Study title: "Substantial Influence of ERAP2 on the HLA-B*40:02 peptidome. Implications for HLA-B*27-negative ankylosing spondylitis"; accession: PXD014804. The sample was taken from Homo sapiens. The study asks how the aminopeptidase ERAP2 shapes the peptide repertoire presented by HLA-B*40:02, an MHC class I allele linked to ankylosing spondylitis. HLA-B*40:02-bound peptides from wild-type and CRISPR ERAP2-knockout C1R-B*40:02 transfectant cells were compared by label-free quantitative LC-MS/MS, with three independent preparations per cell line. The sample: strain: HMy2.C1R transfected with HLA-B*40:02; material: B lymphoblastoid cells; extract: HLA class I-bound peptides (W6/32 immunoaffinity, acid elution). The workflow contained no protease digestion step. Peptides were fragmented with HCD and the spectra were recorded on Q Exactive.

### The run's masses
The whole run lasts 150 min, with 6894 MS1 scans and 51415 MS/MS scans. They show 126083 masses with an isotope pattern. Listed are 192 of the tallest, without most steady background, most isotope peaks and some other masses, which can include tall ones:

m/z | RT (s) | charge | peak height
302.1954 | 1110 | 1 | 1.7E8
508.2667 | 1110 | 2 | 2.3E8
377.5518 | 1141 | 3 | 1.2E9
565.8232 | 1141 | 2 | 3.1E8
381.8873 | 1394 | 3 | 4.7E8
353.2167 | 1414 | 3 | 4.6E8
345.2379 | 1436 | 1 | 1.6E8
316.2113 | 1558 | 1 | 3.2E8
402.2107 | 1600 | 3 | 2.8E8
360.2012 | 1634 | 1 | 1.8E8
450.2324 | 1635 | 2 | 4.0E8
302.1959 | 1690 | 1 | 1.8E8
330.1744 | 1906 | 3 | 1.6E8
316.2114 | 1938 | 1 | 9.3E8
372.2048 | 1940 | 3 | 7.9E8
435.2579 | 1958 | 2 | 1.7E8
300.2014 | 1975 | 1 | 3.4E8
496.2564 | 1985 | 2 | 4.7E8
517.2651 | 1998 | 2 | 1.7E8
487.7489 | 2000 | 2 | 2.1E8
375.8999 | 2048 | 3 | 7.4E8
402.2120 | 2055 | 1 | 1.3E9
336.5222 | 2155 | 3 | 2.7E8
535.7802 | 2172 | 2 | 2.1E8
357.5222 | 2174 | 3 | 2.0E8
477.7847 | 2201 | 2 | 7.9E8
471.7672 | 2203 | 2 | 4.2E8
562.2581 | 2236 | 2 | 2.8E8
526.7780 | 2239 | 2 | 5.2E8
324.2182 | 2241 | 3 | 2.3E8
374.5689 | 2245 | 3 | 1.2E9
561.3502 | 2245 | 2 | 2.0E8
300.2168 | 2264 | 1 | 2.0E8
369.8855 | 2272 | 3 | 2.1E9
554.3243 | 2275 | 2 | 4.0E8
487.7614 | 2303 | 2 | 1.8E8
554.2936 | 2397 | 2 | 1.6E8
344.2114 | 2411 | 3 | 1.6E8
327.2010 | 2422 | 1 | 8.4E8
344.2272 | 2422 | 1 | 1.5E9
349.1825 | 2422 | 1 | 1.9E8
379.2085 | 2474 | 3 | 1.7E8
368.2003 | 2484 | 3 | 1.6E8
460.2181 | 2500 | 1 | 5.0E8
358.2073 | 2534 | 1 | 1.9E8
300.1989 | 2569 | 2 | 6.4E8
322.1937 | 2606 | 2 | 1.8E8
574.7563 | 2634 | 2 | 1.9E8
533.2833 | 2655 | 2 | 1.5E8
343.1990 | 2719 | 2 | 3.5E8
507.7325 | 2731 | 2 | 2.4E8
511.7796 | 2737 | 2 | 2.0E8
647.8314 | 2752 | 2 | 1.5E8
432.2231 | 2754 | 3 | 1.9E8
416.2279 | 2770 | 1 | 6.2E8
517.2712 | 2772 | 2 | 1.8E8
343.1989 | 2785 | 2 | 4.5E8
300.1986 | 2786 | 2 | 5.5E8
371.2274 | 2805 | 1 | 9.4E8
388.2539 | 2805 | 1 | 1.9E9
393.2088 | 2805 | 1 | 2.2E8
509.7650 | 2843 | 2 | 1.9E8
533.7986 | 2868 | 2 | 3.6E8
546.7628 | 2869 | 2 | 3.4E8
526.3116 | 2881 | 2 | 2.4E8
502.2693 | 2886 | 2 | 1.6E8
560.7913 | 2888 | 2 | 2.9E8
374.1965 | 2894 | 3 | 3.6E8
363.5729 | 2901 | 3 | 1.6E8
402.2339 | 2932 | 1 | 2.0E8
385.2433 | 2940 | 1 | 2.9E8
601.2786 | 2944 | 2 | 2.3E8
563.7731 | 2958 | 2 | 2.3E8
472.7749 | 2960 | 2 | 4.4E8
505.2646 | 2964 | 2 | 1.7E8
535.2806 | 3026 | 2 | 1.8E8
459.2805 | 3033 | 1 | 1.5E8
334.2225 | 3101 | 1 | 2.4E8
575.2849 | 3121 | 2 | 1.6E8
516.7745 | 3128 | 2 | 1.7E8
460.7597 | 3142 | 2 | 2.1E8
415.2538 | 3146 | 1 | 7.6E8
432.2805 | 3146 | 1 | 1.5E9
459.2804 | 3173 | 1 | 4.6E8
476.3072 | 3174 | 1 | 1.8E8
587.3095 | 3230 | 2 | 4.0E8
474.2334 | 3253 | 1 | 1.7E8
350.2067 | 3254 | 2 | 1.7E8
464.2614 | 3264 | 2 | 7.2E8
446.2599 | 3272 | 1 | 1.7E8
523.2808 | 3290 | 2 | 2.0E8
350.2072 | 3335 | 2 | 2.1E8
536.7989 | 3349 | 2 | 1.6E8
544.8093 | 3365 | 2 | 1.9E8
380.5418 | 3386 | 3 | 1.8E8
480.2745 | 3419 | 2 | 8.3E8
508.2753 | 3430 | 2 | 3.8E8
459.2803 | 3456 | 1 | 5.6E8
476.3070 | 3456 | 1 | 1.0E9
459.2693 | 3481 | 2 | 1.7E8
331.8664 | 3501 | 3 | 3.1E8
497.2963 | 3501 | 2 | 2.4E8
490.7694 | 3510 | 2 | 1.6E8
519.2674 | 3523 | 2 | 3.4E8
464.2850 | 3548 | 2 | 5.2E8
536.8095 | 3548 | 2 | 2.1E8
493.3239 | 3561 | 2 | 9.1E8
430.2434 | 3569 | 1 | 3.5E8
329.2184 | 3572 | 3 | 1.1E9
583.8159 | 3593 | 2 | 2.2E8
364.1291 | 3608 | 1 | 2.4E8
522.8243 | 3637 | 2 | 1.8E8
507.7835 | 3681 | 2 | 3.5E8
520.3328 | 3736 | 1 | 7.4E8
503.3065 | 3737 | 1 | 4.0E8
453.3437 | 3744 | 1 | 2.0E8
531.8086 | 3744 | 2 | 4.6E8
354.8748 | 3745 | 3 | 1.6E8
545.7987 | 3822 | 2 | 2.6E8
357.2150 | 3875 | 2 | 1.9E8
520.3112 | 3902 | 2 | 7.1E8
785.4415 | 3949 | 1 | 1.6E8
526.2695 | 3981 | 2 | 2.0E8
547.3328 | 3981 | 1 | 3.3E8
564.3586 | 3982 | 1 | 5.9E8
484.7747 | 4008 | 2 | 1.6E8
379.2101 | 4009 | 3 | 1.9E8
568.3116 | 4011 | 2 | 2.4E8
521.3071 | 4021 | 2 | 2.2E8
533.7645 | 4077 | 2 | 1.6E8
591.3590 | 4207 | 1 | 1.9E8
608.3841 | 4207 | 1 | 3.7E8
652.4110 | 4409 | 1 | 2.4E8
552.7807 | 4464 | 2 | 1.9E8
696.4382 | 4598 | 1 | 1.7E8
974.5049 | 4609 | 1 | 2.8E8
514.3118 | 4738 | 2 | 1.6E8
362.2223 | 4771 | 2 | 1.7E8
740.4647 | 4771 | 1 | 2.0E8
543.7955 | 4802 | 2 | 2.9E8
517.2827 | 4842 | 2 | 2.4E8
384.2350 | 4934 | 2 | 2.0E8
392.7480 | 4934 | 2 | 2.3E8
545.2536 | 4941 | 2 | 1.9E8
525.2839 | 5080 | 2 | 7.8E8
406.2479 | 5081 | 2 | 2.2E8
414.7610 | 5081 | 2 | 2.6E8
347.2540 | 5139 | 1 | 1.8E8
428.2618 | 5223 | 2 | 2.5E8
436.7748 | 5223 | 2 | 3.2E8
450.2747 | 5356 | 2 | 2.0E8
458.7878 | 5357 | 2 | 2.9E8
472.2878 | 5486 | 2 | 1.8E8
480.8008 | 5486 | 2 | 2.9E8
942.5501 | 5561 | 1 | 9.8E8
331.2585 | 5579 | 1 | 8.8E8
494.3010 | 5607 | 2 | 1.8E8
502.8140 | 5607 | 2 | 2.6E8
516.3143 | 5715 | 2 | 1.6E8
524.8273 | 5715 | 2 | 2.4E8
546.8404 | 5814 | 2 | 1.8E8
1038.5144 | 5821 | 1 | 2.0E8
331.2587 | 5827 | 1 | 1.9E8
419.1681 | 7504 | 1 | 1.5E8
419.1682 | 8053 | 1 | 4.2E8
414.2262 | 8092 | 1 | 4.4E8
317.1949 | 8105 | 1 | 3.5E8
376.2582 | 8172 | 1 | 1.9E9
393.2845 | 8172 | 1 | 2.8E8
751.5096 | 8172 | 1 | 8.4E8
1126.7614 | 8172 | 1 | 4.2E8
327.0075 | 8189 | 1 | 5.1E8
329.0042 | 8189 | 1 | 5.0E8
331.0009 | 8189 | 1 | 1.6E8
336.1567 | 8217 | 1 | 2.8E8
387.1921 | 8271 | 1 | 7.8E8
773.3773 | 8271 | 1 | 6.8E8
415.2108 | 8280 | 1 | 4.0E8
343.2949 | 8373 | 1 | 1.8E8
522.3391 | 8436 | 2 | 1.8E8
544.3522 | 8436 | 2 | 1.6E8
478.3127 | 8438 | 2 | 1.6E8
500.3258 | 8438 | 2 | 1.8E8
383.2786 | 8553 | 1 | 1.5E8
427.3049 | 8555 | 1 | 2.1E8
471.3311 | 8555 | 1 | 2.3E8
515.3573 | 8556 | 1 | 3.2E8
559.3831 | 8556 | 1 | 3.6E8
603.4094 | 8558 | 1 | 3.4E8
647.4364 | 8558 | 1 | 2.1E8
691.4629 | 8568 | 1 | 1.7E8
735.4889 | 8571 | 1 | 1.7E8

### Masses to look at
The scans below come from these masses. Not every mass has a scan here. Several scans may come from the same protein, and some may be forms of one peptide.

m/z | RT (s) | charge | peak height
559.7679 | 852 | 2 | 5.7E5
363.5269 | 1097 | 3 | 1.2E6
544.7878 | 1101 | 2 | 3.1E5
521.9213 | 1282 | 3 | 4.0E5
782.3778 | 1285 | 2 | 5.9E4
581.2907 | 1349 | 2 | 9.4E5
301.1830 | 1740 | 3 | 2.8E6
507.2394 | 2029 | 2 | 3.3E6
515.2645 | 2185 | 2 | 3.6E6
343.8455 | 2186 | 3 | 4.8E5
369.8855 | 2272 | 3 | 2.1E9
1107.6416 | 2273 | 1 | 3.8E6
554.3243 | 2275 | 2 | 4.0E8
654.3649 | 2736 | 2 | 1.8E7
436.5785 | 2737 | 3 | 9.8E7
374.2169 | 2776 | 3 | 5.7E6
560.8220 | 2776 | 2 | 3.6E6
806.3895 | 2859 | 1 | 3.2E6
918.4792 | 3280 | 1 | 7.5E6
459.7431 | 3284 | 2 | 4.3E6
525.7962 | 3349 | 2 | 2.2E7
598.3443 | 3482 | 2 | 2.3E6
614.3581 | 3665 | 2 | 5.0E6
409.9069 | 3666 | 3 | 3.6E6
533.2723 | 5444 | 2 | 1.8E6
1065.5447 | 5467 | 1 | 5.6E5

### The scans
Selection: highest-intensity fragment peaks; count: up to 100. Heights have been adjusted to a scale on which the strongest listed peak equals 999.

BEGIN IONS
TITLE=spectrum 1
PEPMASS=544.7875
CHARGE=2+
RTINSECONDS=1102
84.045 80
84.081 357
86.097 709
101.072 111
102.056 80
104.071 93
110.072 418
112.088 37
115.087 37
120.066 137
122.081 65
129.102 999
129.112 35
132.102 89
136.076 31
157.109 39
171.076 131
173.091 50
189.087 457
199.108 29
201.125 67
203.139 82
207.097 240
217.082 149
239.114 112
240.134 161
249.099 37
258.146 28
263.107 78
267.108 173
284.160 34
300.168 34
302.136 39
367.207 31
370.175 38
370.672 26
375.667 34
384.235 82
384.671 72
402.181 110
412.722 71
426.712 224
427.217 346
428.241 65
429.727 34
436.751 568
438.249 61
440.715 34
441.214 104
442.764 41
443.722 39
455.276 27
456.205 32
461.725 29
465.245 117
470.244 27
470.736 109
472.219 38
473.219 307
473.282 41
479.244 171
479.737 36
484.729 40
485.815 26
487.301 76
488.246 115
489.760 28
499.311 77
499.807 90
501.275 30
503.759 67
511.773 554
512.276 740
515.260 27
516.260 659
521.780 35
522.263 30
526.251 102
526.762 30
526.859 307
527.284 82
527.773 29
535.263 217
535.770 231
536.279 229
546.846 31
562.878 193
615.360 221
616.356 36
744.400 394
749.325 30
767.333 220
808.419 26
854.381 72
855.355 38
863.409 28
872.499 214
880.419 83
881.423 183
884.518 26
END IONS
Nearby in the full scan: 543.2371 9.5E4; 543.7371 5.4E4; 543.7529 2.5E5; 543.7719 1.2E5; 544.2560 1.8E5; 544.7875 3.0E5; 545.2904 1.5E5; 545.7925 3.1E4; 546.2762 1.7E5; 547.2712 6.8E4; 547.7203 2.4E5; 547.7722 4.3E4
Fragment assignments: {"84.045": "imm(E-H2O)", "84.081": "imm(K-NH3)", "86.097": "imm(L/I)", "101.072": "imm(Q)", "102.056": "imm(E)", "112.088": "imm(R-NH3)", "129.112": "imm(R)", "132.102": "y1", "189.087": "a2", "203.139": "y2", "217.082": "b2", "428.241": "y7-NH3++", "436.751": "y7++", "443.722": "b7++", "456.205": "b4-H2O", "479.244": "b8++", "487.301": "y4", "501.275": "y8++", "536.279": "p-NH3++", "615.360": "y5", "744.400": "y6", "872.499": "y7"}
Candidate sequences:
1) SEKEQRQAL (near certain)

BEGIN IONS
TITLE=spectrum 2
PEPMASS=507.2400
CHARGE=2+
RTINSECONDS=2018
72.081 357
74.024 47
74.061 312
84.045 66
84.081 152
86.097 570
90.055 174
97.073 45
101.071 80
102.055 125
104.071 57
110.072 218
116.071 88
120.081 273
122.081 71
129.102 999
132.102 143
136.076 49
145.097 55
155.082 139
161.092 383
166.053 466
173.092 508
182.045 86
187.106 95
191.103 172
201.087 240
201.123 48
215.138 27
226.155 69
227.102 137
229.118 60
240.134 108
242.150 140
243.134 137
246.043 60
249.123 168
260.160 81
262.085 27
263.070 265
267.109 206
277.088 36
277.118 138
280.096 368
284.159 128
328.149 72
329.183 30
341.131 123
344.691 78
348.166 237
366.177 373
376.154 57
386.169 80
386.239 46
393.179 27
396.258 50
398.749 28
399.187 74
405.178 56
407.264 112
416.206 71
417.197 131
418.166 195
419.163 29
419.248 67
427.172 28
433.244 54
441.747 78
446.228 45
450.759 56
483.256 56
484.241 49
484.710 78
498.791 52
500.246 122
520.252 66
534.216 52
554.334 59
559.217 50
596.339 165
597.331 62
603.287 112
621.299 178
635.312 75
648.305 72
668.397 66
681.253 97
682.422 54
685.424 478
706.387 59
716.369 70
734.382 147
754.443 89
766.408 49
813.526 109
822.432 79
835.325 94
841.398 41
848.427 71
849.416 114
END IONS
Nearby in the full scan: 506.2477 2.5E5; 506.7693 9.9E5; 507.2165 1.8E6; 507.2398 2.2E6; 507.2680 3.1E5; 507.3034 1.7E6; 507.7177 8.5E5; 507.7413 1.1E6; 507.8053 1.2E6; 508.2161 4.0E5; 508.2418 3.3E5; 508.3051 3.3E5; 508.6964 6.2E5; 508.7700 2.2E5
Fragment assignments: {"72.081": "imm(V)", "74.061": "imm(T)", "84.045": "imm(E-H2O)", "86.097": "imm(L/I)", "102.055": "imm(E)", "110.072": "imm(H)", "166.053": "y1", "262.085": "y2-H2O", "263.070": "y2-NH3", "267.109": "b2", "280.096": "y2", "329.183": "y3-CH4SO", "348.166": "b3-H2O", "366.177": "b3", "376.154": "y3-NH3", "393.179": "y3", "416.206": "b8-NH3++", "483.256": "int PGTLN", "520.252": "b5", "603.287": "b6-H2O", "621.299": "b6", "648.305": "y6", "706.387": "a7", "716.369": "b7-H2O", "734.382": "b7", "848.427": "b8"}
Candidate sequences:
1) HEVPGTLNM[Oxidation] (near certain)

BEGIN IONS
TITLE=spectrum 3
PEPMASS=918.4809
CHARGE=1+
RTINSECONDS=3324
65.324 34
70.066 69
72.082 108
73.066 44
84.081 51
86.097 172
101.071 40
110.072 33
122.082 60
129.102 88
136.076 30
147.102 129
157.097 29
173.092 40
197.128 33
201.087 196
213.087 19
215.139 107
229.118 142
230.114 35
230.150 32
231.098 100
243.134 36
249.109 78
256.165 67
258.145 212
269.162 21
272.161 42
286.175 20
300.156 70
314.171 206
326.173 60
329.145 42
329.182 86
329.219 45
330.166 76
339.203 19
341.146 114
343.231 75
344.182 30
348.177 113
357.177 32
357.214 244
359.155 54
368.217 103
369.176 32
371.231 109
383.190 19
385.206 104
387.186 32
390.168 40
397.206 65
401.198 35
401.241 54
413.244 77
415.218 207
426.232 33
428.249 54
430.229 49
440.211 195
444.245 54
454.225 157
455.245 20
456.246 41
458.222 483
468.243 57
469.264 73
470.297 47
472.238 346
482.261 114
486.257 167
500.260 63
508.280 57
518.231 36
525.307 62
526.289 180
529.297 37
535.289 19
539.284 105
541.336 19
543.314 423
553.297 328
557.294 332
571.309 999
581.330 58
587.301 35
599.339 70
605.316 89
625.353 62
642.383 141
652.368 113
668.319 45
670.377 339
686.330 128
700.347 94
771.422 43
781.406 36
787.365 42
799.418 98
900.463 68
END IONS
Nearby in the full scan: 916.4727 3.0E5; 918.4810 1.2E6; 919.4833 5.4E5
Fragment assignments: {"72.082": "imm(V)", "86.097": "imm(L/I)", "173.092": "a2", "201.087": "b2", "231.098": "y2-H2O", "249.109": "y2", "256.165": "int GVV", "258.145": "int TGV", "272.161": "int ITG", "286.175": "a3", "314.171": "b3", "326.173": "int EIT-H2O", "330.166": "y3-H2O", "344.182": "int EIT", "348.177": "y3", "357.214": "int TGVV", "371.231": "int ITGV", "385.206": "int GVVE", "397.206": "b4-H2O", "415.218": "b4", "444.245": "a5", "454.225": "b5-H2O", "472.238": "b5", "486.257": "y5-H2O", "543.314": "a6", "553.297": "b6-H2O", "571.309": "b6", "587.301": "y6-H2O", "605.316": "y6", "642.383": "a7", "652.368": "b7-H2O", "670.377": "b7", "771.422": "a8", "781.406": "b8-H2O", "799.418": "b8", "900.463": "p-H2O"}
Candidate sequences:
1) AEITGVVET (near certain)

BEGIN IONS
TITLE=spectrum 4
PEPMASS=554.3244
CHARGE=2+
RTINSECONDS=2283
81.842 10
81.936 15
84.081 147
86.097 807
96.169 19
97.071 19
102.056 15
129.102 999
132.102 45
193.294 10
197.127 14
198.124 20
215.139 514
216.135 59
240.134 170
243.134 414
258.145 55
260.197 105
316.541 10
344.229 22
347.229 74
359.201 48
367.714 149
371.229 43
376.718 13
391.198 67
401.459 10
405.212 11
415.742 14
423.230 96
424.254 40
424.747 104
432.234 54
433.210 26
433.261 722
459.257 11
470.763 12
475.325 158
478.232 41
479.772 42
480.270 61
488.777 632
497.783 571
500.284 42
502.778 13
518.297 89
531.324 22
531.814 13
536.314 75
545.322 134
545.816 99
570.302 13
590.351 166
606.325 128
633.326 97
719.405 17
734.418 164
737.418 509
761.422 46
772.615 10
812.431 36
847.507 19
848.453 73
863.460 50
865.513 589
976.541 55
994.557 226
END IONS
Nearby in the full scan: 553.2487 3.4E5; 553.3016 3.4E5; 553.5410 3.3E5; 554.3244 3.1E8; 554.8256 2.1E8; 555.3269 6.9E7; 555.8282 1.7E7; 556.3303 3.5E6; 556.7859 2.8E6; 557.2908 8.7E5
Fragment assignments: {"84.081": "imm(K-NH3)", "86.097": "imm(L/I)", "102.056": "imm(E)", "132.102": "y1", "198.124": "int KS-H2O", "215.139": "a2", "216.135": "int KS", "240.134": "int EK-H2O", "243.134": "b2", "258.145": "int EK", "260.197": "y2", "344.229": "int KSK", "347.229": "y3", "371.229": "b3", "391.198": "int KFD", "405.212": "int EKF", "424.254": "y7-H2O++", "424.747": "y7-NH3++", "433.261": "y7++", "459.257": "int DKSK", "475.325": "y4", "478.232": "int FDKS", "479.772": "b8-H2O++", "488.777": "b8++", "497.783": "y8++", "500.284": "b4-H2O", "518.297": "b4", "545.322": "p-H2O++", "545.816": "p-NH3++", "590.351": "y5", "633.326": "b5", "719.405": "y6-H2O", "737.418": "y6", "761.422": "b6", "847.507": "y7-H2O", "848.453": "b7", "865.513": "y7", "976.541": "b8", "994.557": "y8"}
Candidate sequences:
1) IEKFDKSKL (near certain)

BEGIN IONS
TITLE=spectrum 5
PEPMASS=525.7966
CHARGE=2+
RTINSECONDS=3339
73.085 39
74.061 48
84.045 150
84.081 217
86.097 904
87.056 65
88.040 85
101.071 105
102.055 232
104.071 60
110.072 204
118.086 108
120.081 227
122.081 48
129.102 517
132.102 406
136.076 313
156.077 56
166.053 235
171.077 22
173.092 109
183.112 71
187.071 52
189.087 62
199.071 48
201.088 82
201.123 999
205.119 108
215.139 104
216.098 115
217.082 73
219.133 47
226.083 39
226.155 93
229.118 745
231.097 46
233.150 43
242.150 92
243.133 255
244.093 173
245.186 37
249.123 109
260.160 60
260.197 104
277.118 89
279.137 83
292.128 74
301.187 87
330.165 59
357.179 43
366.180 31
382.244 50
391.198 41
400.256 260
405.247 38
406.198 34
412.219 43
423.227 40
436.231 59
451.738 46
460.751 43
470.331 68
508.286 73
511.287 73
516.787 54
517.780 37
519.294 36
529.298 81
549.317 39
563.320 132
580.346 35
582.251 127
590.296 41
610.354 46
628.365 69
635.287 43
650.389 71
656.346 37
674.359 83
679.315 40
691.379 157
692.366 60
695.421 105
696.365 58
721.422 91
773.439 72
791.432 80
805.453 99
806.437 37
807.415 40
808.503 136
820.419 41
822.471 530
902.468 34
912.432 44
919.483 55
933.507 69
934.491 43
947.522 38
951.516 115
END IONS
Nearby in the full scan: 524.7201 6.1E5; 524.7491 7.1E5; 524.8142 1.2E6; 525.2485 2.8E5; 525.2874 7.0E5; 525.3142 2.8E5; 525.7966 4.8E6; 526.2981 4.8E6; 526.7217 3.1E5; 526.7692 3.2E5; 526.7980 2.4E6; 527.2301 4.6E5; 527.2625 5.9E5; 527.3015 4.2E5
Fragment assignments: {"74.061": "imm(T)", "84.045": "imm(E-H2O)", "84.081": "imm(K-NH3)", "86.097": "imm(L/I)", "101.071": "imm(Q)", "102.055": "imm(E)", "132.102": "y1", "136.076": "imm(Y)", "173.092": "int TA", "201.123": "a2", "229.118": "b2", "231.097": "int ET", "242.150": "y2-H2O", "243.133": "y2-NH3", "260.160": "y2", "292.128": "int YQ", "301.187": "int TAK", "330.165": "b3", "391.198": "int VYQ", "400.256": "int TAKV", "406.198": "y3-NH3", "423.227": "y3", "451.738": "b8-NH3++", "511.287": "b5-H2O", "516.787": "p-H2O++", "519.294": "int KVYQ", "529.298": "b5", "610.354": "b6-H2O", "628.365": "b6", "650.389": "y5", "721.422": "y6", "791.432": "b7", "805.453": "y7-NH3", "822.471": "y7", "902.468": "b8-NH3", "919.483": "b8", "933.507": "y8-H2O", "934.491": "y8-NH3", "951.516": "y8"}
Candidate sequences:
1) VETAKVYQL (near certain)

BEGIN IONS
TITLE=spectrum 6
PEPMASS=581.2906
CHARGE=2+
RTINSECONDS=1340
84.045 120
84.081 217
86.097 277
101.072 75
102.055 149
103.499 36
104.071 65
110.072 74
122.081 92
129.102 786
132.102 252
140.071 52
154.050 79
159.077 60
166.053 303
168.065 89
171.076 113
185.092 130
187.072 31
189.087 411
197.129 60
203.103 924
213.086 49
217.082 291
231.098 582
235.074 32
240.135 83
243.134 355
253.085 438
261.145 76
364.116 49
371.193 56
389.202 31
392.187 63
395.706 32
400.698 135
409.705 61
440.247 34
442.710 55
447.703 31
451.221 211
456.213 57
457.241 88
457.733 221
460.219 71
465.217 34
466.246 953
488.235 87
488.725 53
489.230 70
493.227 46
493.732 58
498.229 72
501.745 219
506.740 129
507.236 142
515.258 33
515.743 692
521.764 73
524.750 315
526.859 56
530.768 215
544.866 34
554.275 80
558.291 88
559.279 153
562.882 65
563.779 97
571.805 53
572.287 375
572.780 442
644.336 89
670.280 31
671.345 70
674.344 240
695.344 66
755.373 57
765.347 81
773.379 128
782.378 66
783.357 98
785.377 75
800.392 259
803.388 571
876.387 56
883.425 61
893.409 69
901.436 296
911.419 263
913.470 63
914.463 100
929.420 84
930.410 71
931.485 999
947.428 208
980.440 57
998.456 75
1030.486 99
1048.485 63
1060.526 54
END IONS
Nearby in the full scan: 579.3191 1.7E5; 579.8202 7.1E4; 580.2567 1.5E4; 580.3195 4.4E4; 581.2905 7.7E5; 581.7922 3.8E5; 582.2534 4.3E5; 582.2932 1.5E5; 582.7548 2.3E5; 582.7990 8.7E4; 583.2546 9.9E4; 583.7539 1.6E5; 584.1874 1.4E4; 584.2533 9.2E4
Fragment assignments: {"84.045": "imm(E-H2O)", "84.081": "imm(K-NH3)", "86.097": "imm(L/I)", "101.072": "imm(Q)", "102.055": "imm(E)", "132.102": "y1", "203.103": "a2", "213.086": "b2-H2O", "231.098": "b2", "243.134": "y2-H2O", "261.145": "y2", "371.193": "y3-H2O", "389.202": "y3", "442.710": "b7-NH3++", "451.221": "b7++", "457.241": "y7-H2O++", "457.733": "y7-NH3++", "466.246": "y7++", "488.235": "b4", "506.740": "b8-H2O++", "515.743": "b8++", "521.764": "y8-H2O++", "530.768": "y8++", "572.287": "p-H2O++", "572.780": "p-NH3++", "644.336": "b5", "674.344": "y5", "755.373": "b6-H2O", "773.379": "b6", "785.377": "y6-H2O", "803.388": "y6", "883.425": "b7-H2O", "901.436": "b7", "913.470": "y7-H2O", "914.463": "y7-NH3", "931.485": "y7", "1030.486": "b8", "1060.526": "y8"}
Candidate sequences:
1) TEKEREQEL (near certain)
Another precursor seems to contribute: SEAGSHTLQSM[Oxidation] [z=2] - y1 166.053, b2 217.082, y2 253.085, b7 670.280, y8 876.387, b9 911.419, y9 947.428, b10 998.456

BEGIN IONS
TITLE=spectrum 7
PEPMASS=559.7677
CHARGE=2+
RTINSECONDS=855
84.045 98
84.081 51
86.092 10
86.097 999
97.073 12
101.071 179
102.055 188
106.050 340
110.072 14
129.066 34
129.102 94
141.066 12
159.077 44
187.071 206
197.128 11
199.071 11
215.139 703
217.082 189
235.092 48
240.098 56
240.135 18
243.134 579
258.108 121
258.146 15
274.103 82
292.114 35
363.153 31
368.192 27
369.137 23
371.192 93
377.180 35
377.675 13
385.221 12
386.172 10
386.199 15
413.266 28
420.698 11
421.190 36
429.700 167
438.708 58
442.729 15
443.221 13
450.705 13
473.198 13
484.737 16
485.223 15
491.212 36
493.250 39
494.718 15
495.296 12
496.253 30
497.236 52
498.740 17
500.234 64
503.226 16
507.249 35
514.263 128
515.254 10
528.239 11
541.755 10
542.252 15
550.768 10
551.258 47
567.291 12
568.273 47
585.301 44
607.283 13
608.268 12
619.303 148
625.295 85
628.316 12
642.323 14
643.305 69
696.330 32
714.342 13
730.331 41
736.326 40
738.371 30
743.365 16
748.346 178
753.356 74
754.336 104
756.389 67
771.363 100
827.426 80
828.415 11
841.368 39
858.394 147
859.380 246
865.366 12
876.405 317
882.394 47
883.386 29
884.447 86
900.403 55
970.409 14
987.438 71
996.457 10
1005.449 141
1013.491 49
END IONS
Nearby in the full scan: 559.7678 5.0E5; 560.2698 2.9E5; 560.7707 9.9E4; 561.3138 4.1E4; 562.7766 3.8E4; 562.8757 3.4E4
Fragment assignments: {"84.045": "imm(E-H2O)", "84.081": "imm(K-NH3)", "86.097": "imm(L/I)", "101.071": "imm(Q)", "102.055": "imm(E)", "106.050": "y1", "129.066": "int AG", "159.077": "int GE-CO", "187.071": "int GE", "215.139": "a2", "217.082": "y2-H2O", "235.092": "y2", "240.098": "int EQ-H2O", "240.135": "int EK-H2O", "243.134": "b2", "258.108": "int EQ", "258.146": "int EK", "274.103": "y3-H2O", "292.114": "y3", "363.153": "y4", "371.192": "b3", "385.221": "int KQAG", "429.700": "y8-H2O++", "438.708": "y8++", "442.729": "b8++", "473.198": "y5-H2O", "491.212": "y5", "494.718": "y9-NH3++", "498.740": "b9-NH3++", "500.234": "b4", "503.226": "y9++", "507.249": "b9++", "514.263": "int QEKQ", "550.768": "p-H2O++", "551.258": "p-NH3++", "619.303": "y6", "730.331": "y7-H2O", "738.371": "b6-H2O", "748.346": "y7", "756.389": "b6", "827.426": "b7", "858.394": "y8-H2O", "859.380": "y8-NH3", "876.405": "y8", "884.447": "b8", "987.438": "y9-H2O", "996.457": "b9-NH3", "1005.449": "y9", "1013.491": "b9"}
Candidate sequences:
1) IEQEKQAGES (near certain)

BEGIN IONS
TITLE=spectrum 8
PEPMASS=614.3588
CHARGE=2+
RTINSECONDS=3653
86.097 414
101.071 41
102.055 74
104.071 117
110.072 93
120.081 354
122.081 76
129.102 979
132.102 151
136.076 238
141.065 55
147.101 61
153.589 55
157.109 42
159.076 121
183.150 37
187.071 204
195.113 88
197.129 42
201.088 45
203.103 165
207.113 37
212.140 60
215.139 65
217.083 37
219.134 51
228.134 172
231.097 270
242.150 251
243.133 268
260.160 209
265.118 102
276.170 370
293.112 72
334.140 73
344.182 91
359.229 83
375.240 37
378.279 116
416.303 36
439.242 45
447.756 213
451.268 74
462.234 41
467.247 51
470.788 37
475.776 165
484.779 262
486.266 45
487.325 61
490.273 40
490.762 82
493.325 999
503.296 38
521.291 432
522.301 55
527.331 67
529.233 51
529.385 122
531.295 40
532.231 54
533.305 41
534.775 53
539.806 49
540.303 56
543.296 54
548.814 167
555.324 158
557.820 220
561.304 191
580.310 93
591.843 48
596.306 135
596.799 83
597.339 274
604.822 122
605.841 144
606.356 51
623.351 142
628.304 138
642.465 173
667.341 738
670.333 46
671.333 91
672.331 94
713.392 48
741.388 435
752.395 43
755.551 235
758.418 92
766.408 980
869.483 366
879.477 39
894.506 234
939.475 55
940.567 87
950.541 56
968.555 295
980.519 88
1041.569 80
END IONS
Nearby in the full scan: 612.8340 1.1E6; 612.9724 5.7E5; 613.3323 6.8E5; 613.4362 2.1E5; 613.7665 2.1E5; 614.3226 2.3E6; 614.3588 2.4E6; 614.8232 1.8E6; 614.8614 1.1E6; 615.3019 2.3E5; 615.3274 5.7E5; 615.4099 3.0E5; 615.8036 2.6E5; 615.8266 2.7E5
Fragment assignments: {"86.097": "imm(L/I)", "101.071": "imm(Q)", "102.055": "imm(E)", "132.102": "y1", "242.150": "y2-H2O", "243.133": "y2-NH3", "260.160": "y2", "359.229": "y3", "475.776": "b8-H2O++", "484.779": "b8++", "487.325": "y4", "529.233": "b4", "539.806": "b9-H2O++", "540.303": "b9-H2O++ 13C", "548.814": "b9++", "605.841": "p-NH3++", "628.304": "b5", "713.392": "a6", "741.388": "b6", "869.483": "b7", "950.541": "b8-H2O", "968.555": "b8"}
Candidate sequences:
1) RENEVLKVQL (near certain)

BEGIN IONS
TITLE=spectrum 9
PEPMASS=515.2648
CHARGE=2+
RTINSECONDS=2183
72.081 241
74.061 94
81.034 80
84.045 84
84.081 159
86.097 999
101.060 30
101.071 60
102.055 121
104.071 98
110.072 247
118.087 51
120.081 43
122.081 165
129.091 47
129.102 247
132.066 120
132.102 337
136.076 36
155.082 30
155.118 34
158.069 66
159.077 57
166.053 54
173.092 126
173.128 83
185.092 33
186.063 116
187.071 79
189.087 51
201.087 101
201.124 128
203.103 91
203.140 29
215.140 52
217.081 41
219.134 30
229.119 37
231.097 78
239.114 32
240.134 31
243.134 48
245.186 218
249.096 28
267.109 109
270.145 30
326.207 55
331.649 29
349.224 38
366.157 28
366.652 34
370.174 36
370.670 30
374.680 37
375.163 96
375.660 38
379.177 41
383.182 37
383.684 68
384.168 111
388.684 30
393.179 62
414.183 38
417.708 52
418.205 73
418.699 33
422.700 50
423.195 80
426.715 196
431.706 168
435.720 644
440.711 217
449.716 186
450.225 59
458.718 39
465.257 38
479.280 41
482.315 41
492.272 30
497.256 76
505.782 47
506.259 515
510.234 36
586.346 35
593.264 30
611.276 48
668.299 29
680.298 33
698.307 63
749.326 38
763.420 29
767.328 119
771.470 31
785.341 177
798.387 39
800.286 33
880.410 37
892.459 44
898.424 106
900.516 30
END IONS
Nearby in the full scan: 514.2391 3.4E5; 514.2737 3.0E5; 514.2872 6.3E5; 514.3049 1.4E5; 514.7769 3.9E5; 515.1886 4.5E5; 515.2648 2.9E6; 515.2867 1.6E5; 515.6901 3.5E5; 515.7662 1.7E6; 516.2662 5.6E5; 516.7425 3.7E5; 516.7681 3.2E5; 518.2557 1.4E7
Fragment assignments: {"74.061": "imm(T)", "84.045": "imm(E-H2O)", "84.081": "imm(K-NH3)", "86.097": "imm(L/I)", "102.055": "imm(E)", "110.072": "imm(H)", "132.102": "y1", "173.128": "int SL-CO", "189.087": "int TS", "201.124": "int SL", "217.081": "int DT", "239.114": "a2", "245.186": "y2", "249.096": "b2-H2O", "267.109": "b2", "384.168": "b7-H2O++", "393.179": "b7++", "440.711": "b8-H2O++", "449.716": "b8++", "506.259": "p-H2O++", "510.234": "b4", "593.264": "b5-H2O", "611.276": "b5", "680.298": "b6-H2O", "698.307": "b6", "763.420": "y7", "767.328": "b7-H2O", "785.341": "b7", "880.410": "b8-H2O", "892.459": "y8", "898.424": "b8"}
Candidate sequences:
1) HEKDTSSLL (near certain)

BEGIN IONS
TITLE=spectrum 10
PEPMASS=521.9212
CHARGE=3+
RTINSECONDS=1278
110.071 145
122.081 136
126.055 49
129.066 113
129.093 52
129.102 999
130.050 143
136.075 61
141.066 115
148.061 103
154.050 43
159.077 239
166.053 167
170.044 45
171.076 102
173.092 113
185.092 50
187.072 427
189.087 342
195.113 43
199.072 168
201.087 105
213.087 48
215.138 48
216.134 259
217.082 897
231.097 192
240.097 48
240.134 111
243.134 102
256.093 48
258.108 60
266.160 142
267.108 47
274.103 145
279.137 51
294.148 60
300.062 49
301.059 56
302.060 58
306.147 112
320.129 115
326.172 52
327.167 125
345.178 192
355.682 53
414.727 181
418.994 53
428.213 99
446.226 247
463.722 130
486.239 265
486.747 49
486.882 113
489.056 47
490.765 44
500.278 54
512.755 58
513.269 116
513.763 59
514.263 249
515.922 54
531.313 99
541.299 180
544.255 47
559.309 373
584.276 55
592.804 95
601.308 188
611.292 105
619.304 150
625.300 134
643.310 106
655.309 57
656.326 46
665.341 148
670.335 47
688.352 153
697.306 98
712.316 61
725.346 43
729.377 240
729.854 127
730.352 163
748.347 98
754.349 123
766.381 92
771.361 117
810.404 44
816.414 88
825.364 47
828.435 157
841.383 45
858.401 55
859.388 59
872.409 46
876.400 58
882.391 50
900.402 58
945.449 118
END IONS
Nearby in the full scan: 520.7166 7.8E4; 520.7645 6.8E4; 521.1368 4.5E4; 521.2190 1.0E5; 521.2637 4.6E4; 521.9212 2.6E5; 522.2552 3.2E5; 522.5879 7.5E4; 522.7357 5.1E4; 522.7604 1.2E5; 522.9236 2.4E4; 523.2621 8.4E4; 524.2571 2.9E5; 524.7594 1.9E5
Compared with scan 7, this peptide measures about 445.22 Da heavier. Recurring here: scan 7's y6, y7 and y8. Shifted by that mass, divided by the ion's charge: that scan's b2 to 688.352 (b6 here), b3 to 816.414 (b7 here), b4 to 945.449 (b8 here), b8++ to 665.341 (b12++ here), b9++ to 729.854 (b13++ here).
Fragment assignments: {"173.092": "b3++", "216.134": "b2", "217.082": "y2-H2O", "240.097": "int AGE-H2O", "258.108": "int AGE", "274.103": "y3-H2O", "327.167": "b3-H2O", "345.178": "b3", "428.213": "b4-H2O", "446.226": "b4", "514.263": "int QEKQ", "515.922": "p-H2O+++", "531.313": "a5", "541.299": "b5-H2O", "559.309": "b5", "601.308": "b10++", "619.304": "y6", "656.326": "b12-H2O++", "665.341": "b12++", "670.335": "b6-H2O", "688.352": "b6", "729.854": "b13++", "730.352": "y13-NH3++", "748.347": "y7", "816.414": "b7", "858.401": "y8-H2O", "859.388": "y8-NH3", "876.400": "y8", "945.449": "b8"}
Candidate sequences:
1) SKETIEQEKQAGES (near certain)

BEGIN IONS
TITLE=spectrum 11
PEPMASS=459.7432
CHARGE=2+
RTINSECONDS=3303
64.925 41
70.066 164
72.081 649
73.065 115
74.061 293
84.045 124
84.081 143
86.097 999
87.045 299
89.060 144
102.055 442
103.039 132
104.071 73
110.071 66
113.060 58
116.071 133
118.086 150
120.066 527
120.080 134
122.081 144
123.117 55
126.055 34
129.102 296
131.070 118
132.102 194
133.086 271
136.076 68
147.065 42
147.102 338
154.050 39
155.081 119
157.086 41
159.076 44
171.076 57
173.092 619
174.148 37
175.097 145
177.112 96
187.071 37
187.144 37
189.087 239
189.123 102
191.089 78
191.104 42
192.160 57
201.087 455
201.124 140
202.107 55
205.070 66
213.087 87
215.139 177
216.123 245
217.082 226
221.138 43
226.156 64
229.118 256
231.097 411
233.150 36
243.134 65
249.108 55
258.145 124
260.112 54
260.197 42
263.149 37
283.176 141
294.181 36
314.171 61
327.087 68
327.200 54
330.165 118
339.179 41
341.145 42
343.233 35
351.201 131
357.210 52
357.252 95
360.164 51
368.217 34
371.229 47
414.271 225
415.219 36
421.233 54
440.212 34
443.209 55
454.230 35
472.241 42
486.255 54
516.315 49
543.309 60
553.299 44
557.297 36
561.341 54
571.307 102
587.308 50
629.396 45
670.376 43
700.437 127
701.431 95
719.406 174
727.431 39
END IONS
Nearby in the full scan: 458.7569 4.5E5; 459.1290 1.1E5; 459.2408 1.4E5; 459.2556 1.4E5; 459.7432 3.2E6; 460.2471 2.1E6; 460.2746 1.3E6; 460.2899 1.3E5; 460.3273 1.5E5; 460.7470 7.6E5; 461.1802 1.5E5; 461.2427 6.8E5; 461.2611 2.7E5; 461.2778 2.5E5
Same neutral mass as scan 3, at another charge and at about the same time. The peaks in common include scan 3's b2, b3, b4, b5, b6, b7 and y2.
Fragment assignments: {"72.081": "imm(V)", "74.061": "imm(T)", "84.045": "imm(E-H2O)", "86.097": "imm(L/I)", "102.055": "y1-H2O", "120.066": "y1", "173.092": "a2", "201.087": "b2", "231.097": "y2-H2O", "249.108": "y2", "258.145": "int TGV", "314.171": "b3", "330.165": "y3-H2O", "371.229": "int ITGV", "415.219": "b4", "454.230": "b5-H2O", "472.241": "b5", "486.255": "y5-H2O", "543.309": "a6", "553.299": "b6-H2O", "571.307": "b6", "587.308": "y6-H2O", "670.376": "b7"}
Candidate sequences:
1) AEITGVVET (near certain)

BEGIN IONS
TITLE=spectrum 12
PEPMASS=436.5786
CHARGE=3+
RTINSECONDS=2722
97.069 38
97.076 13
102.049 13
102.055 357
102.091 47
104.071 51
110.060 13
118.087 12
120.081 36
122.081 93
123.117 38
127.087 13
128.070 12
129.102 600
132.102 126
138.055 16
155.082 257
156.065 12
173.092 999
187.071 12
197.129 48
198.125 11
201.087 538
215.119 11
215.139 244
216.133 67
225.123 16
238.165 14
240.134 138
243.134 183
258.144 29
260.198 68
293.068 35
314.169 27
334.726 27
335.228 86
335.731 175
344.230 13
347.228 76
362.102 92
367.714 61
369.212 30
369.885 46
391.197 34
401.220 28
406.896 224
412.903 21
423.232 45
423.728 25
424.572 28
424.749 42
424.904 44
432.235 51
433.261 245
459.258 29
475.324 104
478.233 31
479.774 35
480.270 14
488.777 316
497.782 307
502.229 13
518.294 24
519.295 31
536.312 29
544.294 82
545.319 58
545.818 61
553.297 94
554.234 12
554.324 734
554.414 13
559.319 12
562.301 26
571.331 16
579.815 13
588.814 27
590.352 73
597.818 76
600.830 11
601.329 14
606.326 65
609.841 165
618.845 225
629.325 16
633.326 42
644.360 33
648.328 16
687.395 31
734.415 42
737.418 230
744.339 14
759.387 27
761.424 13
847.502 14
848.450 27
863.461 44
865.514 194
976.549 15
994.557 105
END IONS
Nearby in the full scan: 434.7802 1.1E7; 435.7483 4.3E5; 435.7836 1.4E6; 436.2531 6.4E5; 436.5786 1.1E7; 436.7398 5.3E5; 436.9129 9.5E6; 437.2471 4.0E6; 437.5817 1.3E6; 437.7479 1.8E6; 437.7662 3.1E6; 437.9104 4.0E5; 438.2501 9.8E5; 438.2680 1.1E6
Relative to scan 4, this peptide measures about 200.08 Da heavier. The peaks in common include scan 4's y3, y4, y5, y6, y7, y7++, y8 and y8++. Shifted by that mass, divided by the ion's charge: that scan's b8++ to 588.814 (b10++ here).
Fragment assignments: {"102.055": "imm(E)", "120.081": "imm(F)", "132.102": "y1", "173.092": "a2", "198.125": "int KS-H2O", "201.087": "b2", "215.139": "int EI-CO", "216.133": "int KS", "225.123": "int EI-H2O", "238.165": "y4++", "240.134": "int EK-H2O", "243.134": "int EI", "258.144": "int EK", "260.198": "y2", "314.169": "b3", "344.230": "int KSK", "347.228": "y3", "369.212": "y6++", "369.885": "y9+++", "391.197": "int KFD", "412.903": "y10+++", "424.749": "y7-NH3++", "433.261": "y7++", "459.258": "int DKSK", "475.324": "y4", "478.233": "int FDKS", "488.777": "y8-H2O++", "497.782": "y8++", "518.294": "int IEKF", "519.295": "int KFDK", "545.319": "y9-H2O++", "545.818": "y9-H2O++ 13C", "553.297": "b5-H2O", "554.324": "y9++", "579.815": "b10-H2O++", "588.814": "b10++", "590.352": "y5", "609.841": "y10-H2O++", "618.845": "y10++", "737.418": "y6", "847.502": "y7-H2O", "865.514": "y7", "976.549": "y8-H2O", "994.557": "y8"}
Candidate sequences:
1) AEIEKFDKSKL (near certain)

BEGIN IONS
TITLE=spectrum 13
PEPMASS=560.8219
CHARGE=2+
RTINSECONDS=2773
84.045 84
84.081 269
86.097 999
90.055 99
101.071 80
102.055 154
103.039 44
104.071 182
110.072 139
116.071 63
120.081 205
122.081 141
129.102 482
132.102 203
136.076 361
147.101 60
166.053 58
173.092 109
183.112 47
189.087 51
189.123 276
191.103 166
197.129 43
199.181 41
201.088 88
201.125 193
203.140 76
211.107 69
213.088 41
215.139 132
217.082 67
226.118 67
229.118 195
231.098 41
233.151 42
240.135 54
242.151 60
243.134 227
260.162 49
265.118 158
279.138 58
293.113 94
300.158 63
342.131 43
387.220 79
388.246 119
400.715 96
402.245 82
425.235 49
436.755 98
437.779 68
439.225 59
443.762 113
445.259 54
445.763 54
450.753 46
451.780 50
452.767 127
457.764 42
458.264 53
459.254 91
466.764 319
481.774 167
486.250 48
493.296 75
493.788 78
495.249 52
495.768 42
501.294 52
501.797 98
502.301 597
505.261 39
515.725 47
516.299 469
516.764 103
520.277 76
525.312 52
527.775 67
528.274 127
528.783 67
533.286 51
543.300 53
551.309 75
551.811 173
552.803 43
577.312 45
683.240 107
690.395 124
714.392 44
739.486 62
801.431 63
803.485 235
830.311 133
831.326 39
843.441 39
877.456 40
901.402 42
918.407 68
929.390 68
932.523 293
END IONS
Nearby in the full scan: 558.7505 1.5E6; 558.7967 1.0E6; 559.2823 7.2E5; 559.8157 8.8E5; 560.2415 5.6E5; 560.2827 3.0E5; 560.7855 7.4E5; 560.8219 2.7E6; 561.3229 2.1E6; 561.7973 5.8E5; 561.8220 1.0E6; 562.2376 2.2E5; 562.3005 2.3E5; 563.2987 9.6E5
Fragment assignments: {"84.045": "imm(E-H2O)", "84.081": "imm(K-NH3)", "86.097": "imm(L/I)", "90.055": "y1", "102.055": "imm(E)", "136.076": "imm(Y)", "189.123": "y2", "265.118": "a2", "293.113": "b2", "300.158": "y3-H2O", "402.245": "b6++", "457.764": "b7-H2O++", "466.764": "b7++", "516.299": "b8++", "551.811": "p-H2O++", "577.312": "b4", "690.395": "b5", "803.485": "b6", "932.523": "b7"}
Candidate sequences:
1) YERKLIEVA (near certain)

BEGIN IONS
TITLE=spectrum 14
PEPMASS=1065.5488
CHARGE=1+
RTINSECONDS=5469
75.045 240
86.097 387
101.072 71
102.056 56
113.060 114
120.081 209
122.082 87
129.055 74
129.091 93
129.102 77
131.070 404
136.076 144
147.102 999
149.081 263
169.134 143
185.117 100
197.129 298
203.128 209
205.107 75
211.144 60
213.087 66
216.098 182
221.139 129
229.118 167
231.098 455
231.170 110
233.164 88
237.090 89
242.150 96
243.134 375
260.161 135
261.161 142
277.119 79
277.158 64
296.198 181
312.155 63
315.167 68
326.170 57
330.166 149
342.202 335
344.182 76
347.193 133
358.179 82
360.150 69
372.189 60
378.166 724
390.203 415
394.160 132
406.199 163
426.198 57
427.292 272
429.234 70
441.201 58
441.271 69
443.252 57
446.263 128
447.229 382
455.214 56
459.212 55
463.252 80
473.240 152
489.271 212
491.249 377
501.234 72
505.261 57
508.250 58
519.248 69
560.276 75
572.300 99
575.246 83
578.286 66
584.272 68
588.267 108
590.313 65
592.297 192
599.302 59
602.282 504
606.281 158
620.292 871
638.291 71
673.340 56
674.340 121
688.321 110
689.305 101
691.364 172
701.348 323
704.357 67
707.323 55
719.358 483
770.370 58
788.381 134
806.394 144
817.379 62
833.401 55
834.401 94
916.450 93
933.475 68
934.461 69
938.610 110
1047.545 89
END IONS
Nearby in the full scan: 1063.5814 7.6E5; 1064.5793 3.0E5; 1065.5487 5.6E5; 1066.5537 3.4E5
Fragment assignments: {"86.097": "imm(L/I)", "101.072": "imm(Q)", "102.056": "imm(E)", "120.081": "imm(F)", "231.098": "b2", "242.150": "y2-H2O", "260.161": "y2", "315.167": "int VSQ", "342.202": "int LEV", "347.193": "y3", "372.189": "int EFL-H2O", "378.166": "b3", "390.203": "int EFL", "429.234": "y4-NH3", "446.263": "y4", "463.252": "a4", "473.240": "b4-H2O", "489.271": "int FLEV", "491.249": "b4", "519.248": "int EFLE", "592.297": "a5", "602.282": "b5-H2O", "620.292": "b5", "691.364": "a6", "701.348": "b6-H2O", "719.358": "b6", "788.381": "b7-H2O", "806.394": "b7", "916.450": "b8-H2O", "934.461": "b8", "1047.545": "p-H2O"}
Candidate sequences:
1) TEFLEVSQL (near certain)

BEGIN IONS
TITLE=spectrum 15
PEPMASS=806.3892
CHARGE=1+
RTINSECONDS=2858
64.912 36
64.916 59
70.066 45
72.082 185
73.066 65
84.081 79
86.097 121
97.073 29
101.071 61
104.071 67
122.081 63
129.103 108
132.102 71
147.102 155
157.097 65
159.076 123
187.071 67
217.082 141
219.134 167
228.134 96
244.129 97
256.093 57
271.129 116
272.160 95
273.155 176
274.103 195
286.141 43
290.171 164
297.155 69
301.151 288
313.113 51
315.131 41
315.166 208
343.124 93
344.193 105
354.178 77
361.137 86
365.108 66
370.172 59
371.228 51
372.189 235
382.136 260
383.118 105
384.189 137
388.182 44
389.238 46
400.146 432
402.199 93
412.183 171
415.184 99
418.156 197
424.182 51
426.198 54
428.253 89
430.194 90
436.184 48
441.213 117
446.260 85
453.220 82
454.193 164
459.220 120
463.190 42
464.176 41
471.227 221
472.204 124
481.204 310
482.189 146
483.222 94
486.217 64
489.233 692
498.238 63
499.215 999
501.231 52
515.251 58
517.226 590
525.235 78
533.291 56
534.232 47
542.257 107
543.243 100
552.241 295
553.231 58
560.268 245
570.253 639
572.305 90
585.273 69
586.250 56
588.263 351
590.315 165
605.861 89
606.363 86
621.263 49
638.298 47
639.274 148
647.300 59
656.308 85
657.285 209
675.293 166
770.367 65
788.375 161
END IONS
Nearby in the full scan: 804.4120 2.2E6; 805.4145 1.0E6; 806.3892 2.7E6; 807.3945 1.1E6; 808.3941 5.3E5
Fragment assignments: {"72.082": "imm(V)", "86.097": "imm(L/I)", "129.103": "int GV-CO", "132.102": "y1", "157.097": "int GV", "159.076": "int AS", "187.071": "int EG", "217.082": "b2", "219.134": "y2", "228.134": "int GVA", "244.129": "int SGV", "272.160": "y3-H2O", "274.103": "b3", "290.171": "y3", "301.151": "int GSGV", "315.166": "int SGVA", "343.124": "b4-H2O", "361.137": "b4", "371.228": "y4-H2O", "389.238": "y4", "400.146": "b5-H2O", "418.156": "b5", "428.253": "y5-H2O", "446.260": "y5", "489.233": "a6", "499.215": "b6-H2O", "517.226": "b6", "533.291": "y6", "560.268": "a7", "570.253": "b7-H2O", "572.305": "y7-H2O", "588.263": "b7", "590.315": "y7", "647.300": "a8", "657.285": "b8-H2O", "675.293": "b8", "788.375": "p-H2O"}
Candidate sequences:
1) SEGSGVASL (near certain)

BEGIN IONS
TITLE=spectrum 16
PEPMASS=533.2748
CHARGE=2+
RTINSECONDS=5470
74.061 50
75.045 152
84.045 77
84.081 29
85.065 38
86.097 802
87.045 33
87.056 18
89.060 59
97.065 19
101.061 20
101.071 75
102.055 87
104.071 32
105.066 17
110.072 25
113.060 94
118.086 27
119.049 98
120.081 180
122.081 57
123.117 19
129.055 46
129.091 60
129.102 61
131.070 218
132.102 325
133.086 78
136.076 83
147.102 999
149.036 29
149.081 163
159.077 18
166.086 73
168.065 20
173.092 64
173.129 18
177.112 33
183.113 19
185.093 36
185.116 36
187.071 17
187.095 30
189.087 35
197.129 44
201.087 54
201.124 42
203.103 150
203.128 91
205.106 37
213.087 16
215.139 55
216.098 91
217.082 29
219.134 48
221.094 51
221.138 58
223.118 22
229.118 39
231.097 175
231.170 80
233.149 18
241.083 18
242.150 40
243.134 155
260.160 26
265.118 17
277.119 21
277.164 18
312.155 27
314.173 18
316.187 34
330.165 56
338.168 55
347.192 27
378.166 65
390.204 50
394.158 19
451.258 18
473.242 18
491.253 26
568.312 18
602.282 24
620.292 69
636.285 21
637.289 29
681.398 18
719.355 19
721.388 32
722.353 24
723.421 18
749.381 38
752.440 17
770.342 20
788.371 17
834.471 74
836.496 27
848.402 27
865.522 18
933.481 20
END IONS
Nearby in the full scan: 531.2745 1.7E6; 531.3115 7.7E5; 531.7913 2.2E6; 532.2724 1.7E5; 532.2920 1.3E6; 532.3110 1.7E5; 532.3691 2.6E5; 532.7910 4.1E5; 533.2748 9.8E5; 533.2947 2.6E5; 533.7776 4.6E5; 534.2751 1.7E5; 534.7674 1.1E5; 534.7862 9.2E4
The same neutral mass as scan 14, in a different charge state and at about the same time. Recurring here: scan 14's b2, b3, b4, b5, b6, y2 and y3.
Fragment assignments: {"74.061": "a1", "84.045": "imm(E-H2O)", "86.097": "imm(L/I)", "101.071": "imm(Q)", "102.055": "imm(E)", "120.081": "imm(F)", "132.102": "y1", "203.103": "a2", "213.087": "b2-H2O", "231.097": "b2", "242.150": "y2-H2O", "243.134": "y2-NH3", "260.160": "y2", "330.165": "y3-NH3", "347.192": "y3", "378.166": "b3", "390.204": "int EFL", "473.242": "b4-H2O", "491.253": "b4", "602.282": "b5-H2O", "620.292": "b5", "719.355": "b6"}
Candidate sequences:
1) TEFLEVSQL (near certain)

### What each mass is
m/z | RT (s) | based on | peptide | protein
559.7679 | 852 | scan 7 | IEQEKQAGES | TMSB4X
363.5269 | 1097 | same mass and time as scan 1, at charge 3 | SEKEQRQAL | RUFY1
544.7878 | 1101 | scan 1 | SEKEQRQAL | RUFY1
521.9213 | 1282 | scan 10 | SKETIEQEKQAGES | TMSB4X
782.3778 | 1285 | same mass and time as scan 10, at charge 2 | SKETIEQEKQAGES | TMSB4X
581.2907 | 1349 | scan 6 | TEKEREQEL | RTF1
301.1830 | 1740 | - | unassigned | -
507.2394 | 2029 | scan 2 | HEVPGTLNM[Oxidation] | ZNF24
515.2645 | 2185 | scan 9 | HEKDTSSLL | RUFY1
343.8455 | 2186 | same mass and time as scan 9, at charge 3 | HEKDTSSLL | RUFY1
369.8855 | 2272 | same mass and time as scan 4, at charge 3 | IEKFDKSKL | TMSB4X (or a close relative)
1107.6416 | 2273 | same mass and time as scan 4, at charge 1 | IEKFDKSKL | TMSB4X (or a close relative)
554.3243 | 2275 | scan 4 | IEKFDKSKL | TMSB4X (or a close relative)
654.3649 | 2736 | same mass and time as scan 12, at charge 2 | AEIEKFDKSKL | TMSB4X (or a close relative)
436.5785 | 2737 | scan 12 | AEIEKFDKSKL | TMSB4X (or a close relative)
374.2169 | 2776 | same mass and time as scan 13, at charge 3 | YERKLIEVA | SNX29
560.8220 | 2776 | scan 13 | YERKLIEVA | SNX29
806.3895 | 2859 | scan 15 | SEGSGVASL | ARHGAP30
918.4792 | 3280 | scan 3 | AEITGVVET | RTF1
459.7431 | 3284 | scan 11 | AEITGVVET | RTF1
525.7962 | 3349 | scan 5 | VETAKVYQL | RTF1
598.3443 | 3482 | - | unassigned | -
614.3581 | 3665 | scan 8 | RENEVLKVQL | SNX29
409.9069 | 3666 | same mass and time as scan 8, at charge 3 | RENEVLKVQL | SNX29
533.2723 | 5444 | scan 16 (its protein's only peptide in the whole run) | TEFLEVSQL | PLD2 (rests on one peptide)
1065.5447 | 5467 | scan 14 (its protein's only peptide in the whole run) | TEFLEVSQL | PLD2 (rests on one peptide)

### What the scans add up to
- Scans 1 and 9: 2 peptides of RUN and FYVE domain-containing protein 1 (RUFY1, Q96T51). These scans cover residues 553-561 and 567-575 of its 708 residues.
- Scans 3, 5, 6 and 11: 3 peptides of RNA polymerase-associated protein RTF1 homolog (RTF1, Q92541). These scans cover residues 200-208 and 403-417 of its 710 residues.
- Scans 4, 7, 10 and 12: 4 peptides of Thymosin beta-4 (TMSB4X, P62328). These scans cover residues 8-18 and 31-44 of its 44 residues. 2 of the peptides could also come from a close relative.
- Scans 8 and 13: 2 peptides of Sorting nexin-29 (SNX29, Q8TEQ0). These scans cover residues 532-541 and 588-596 of its 813 residues.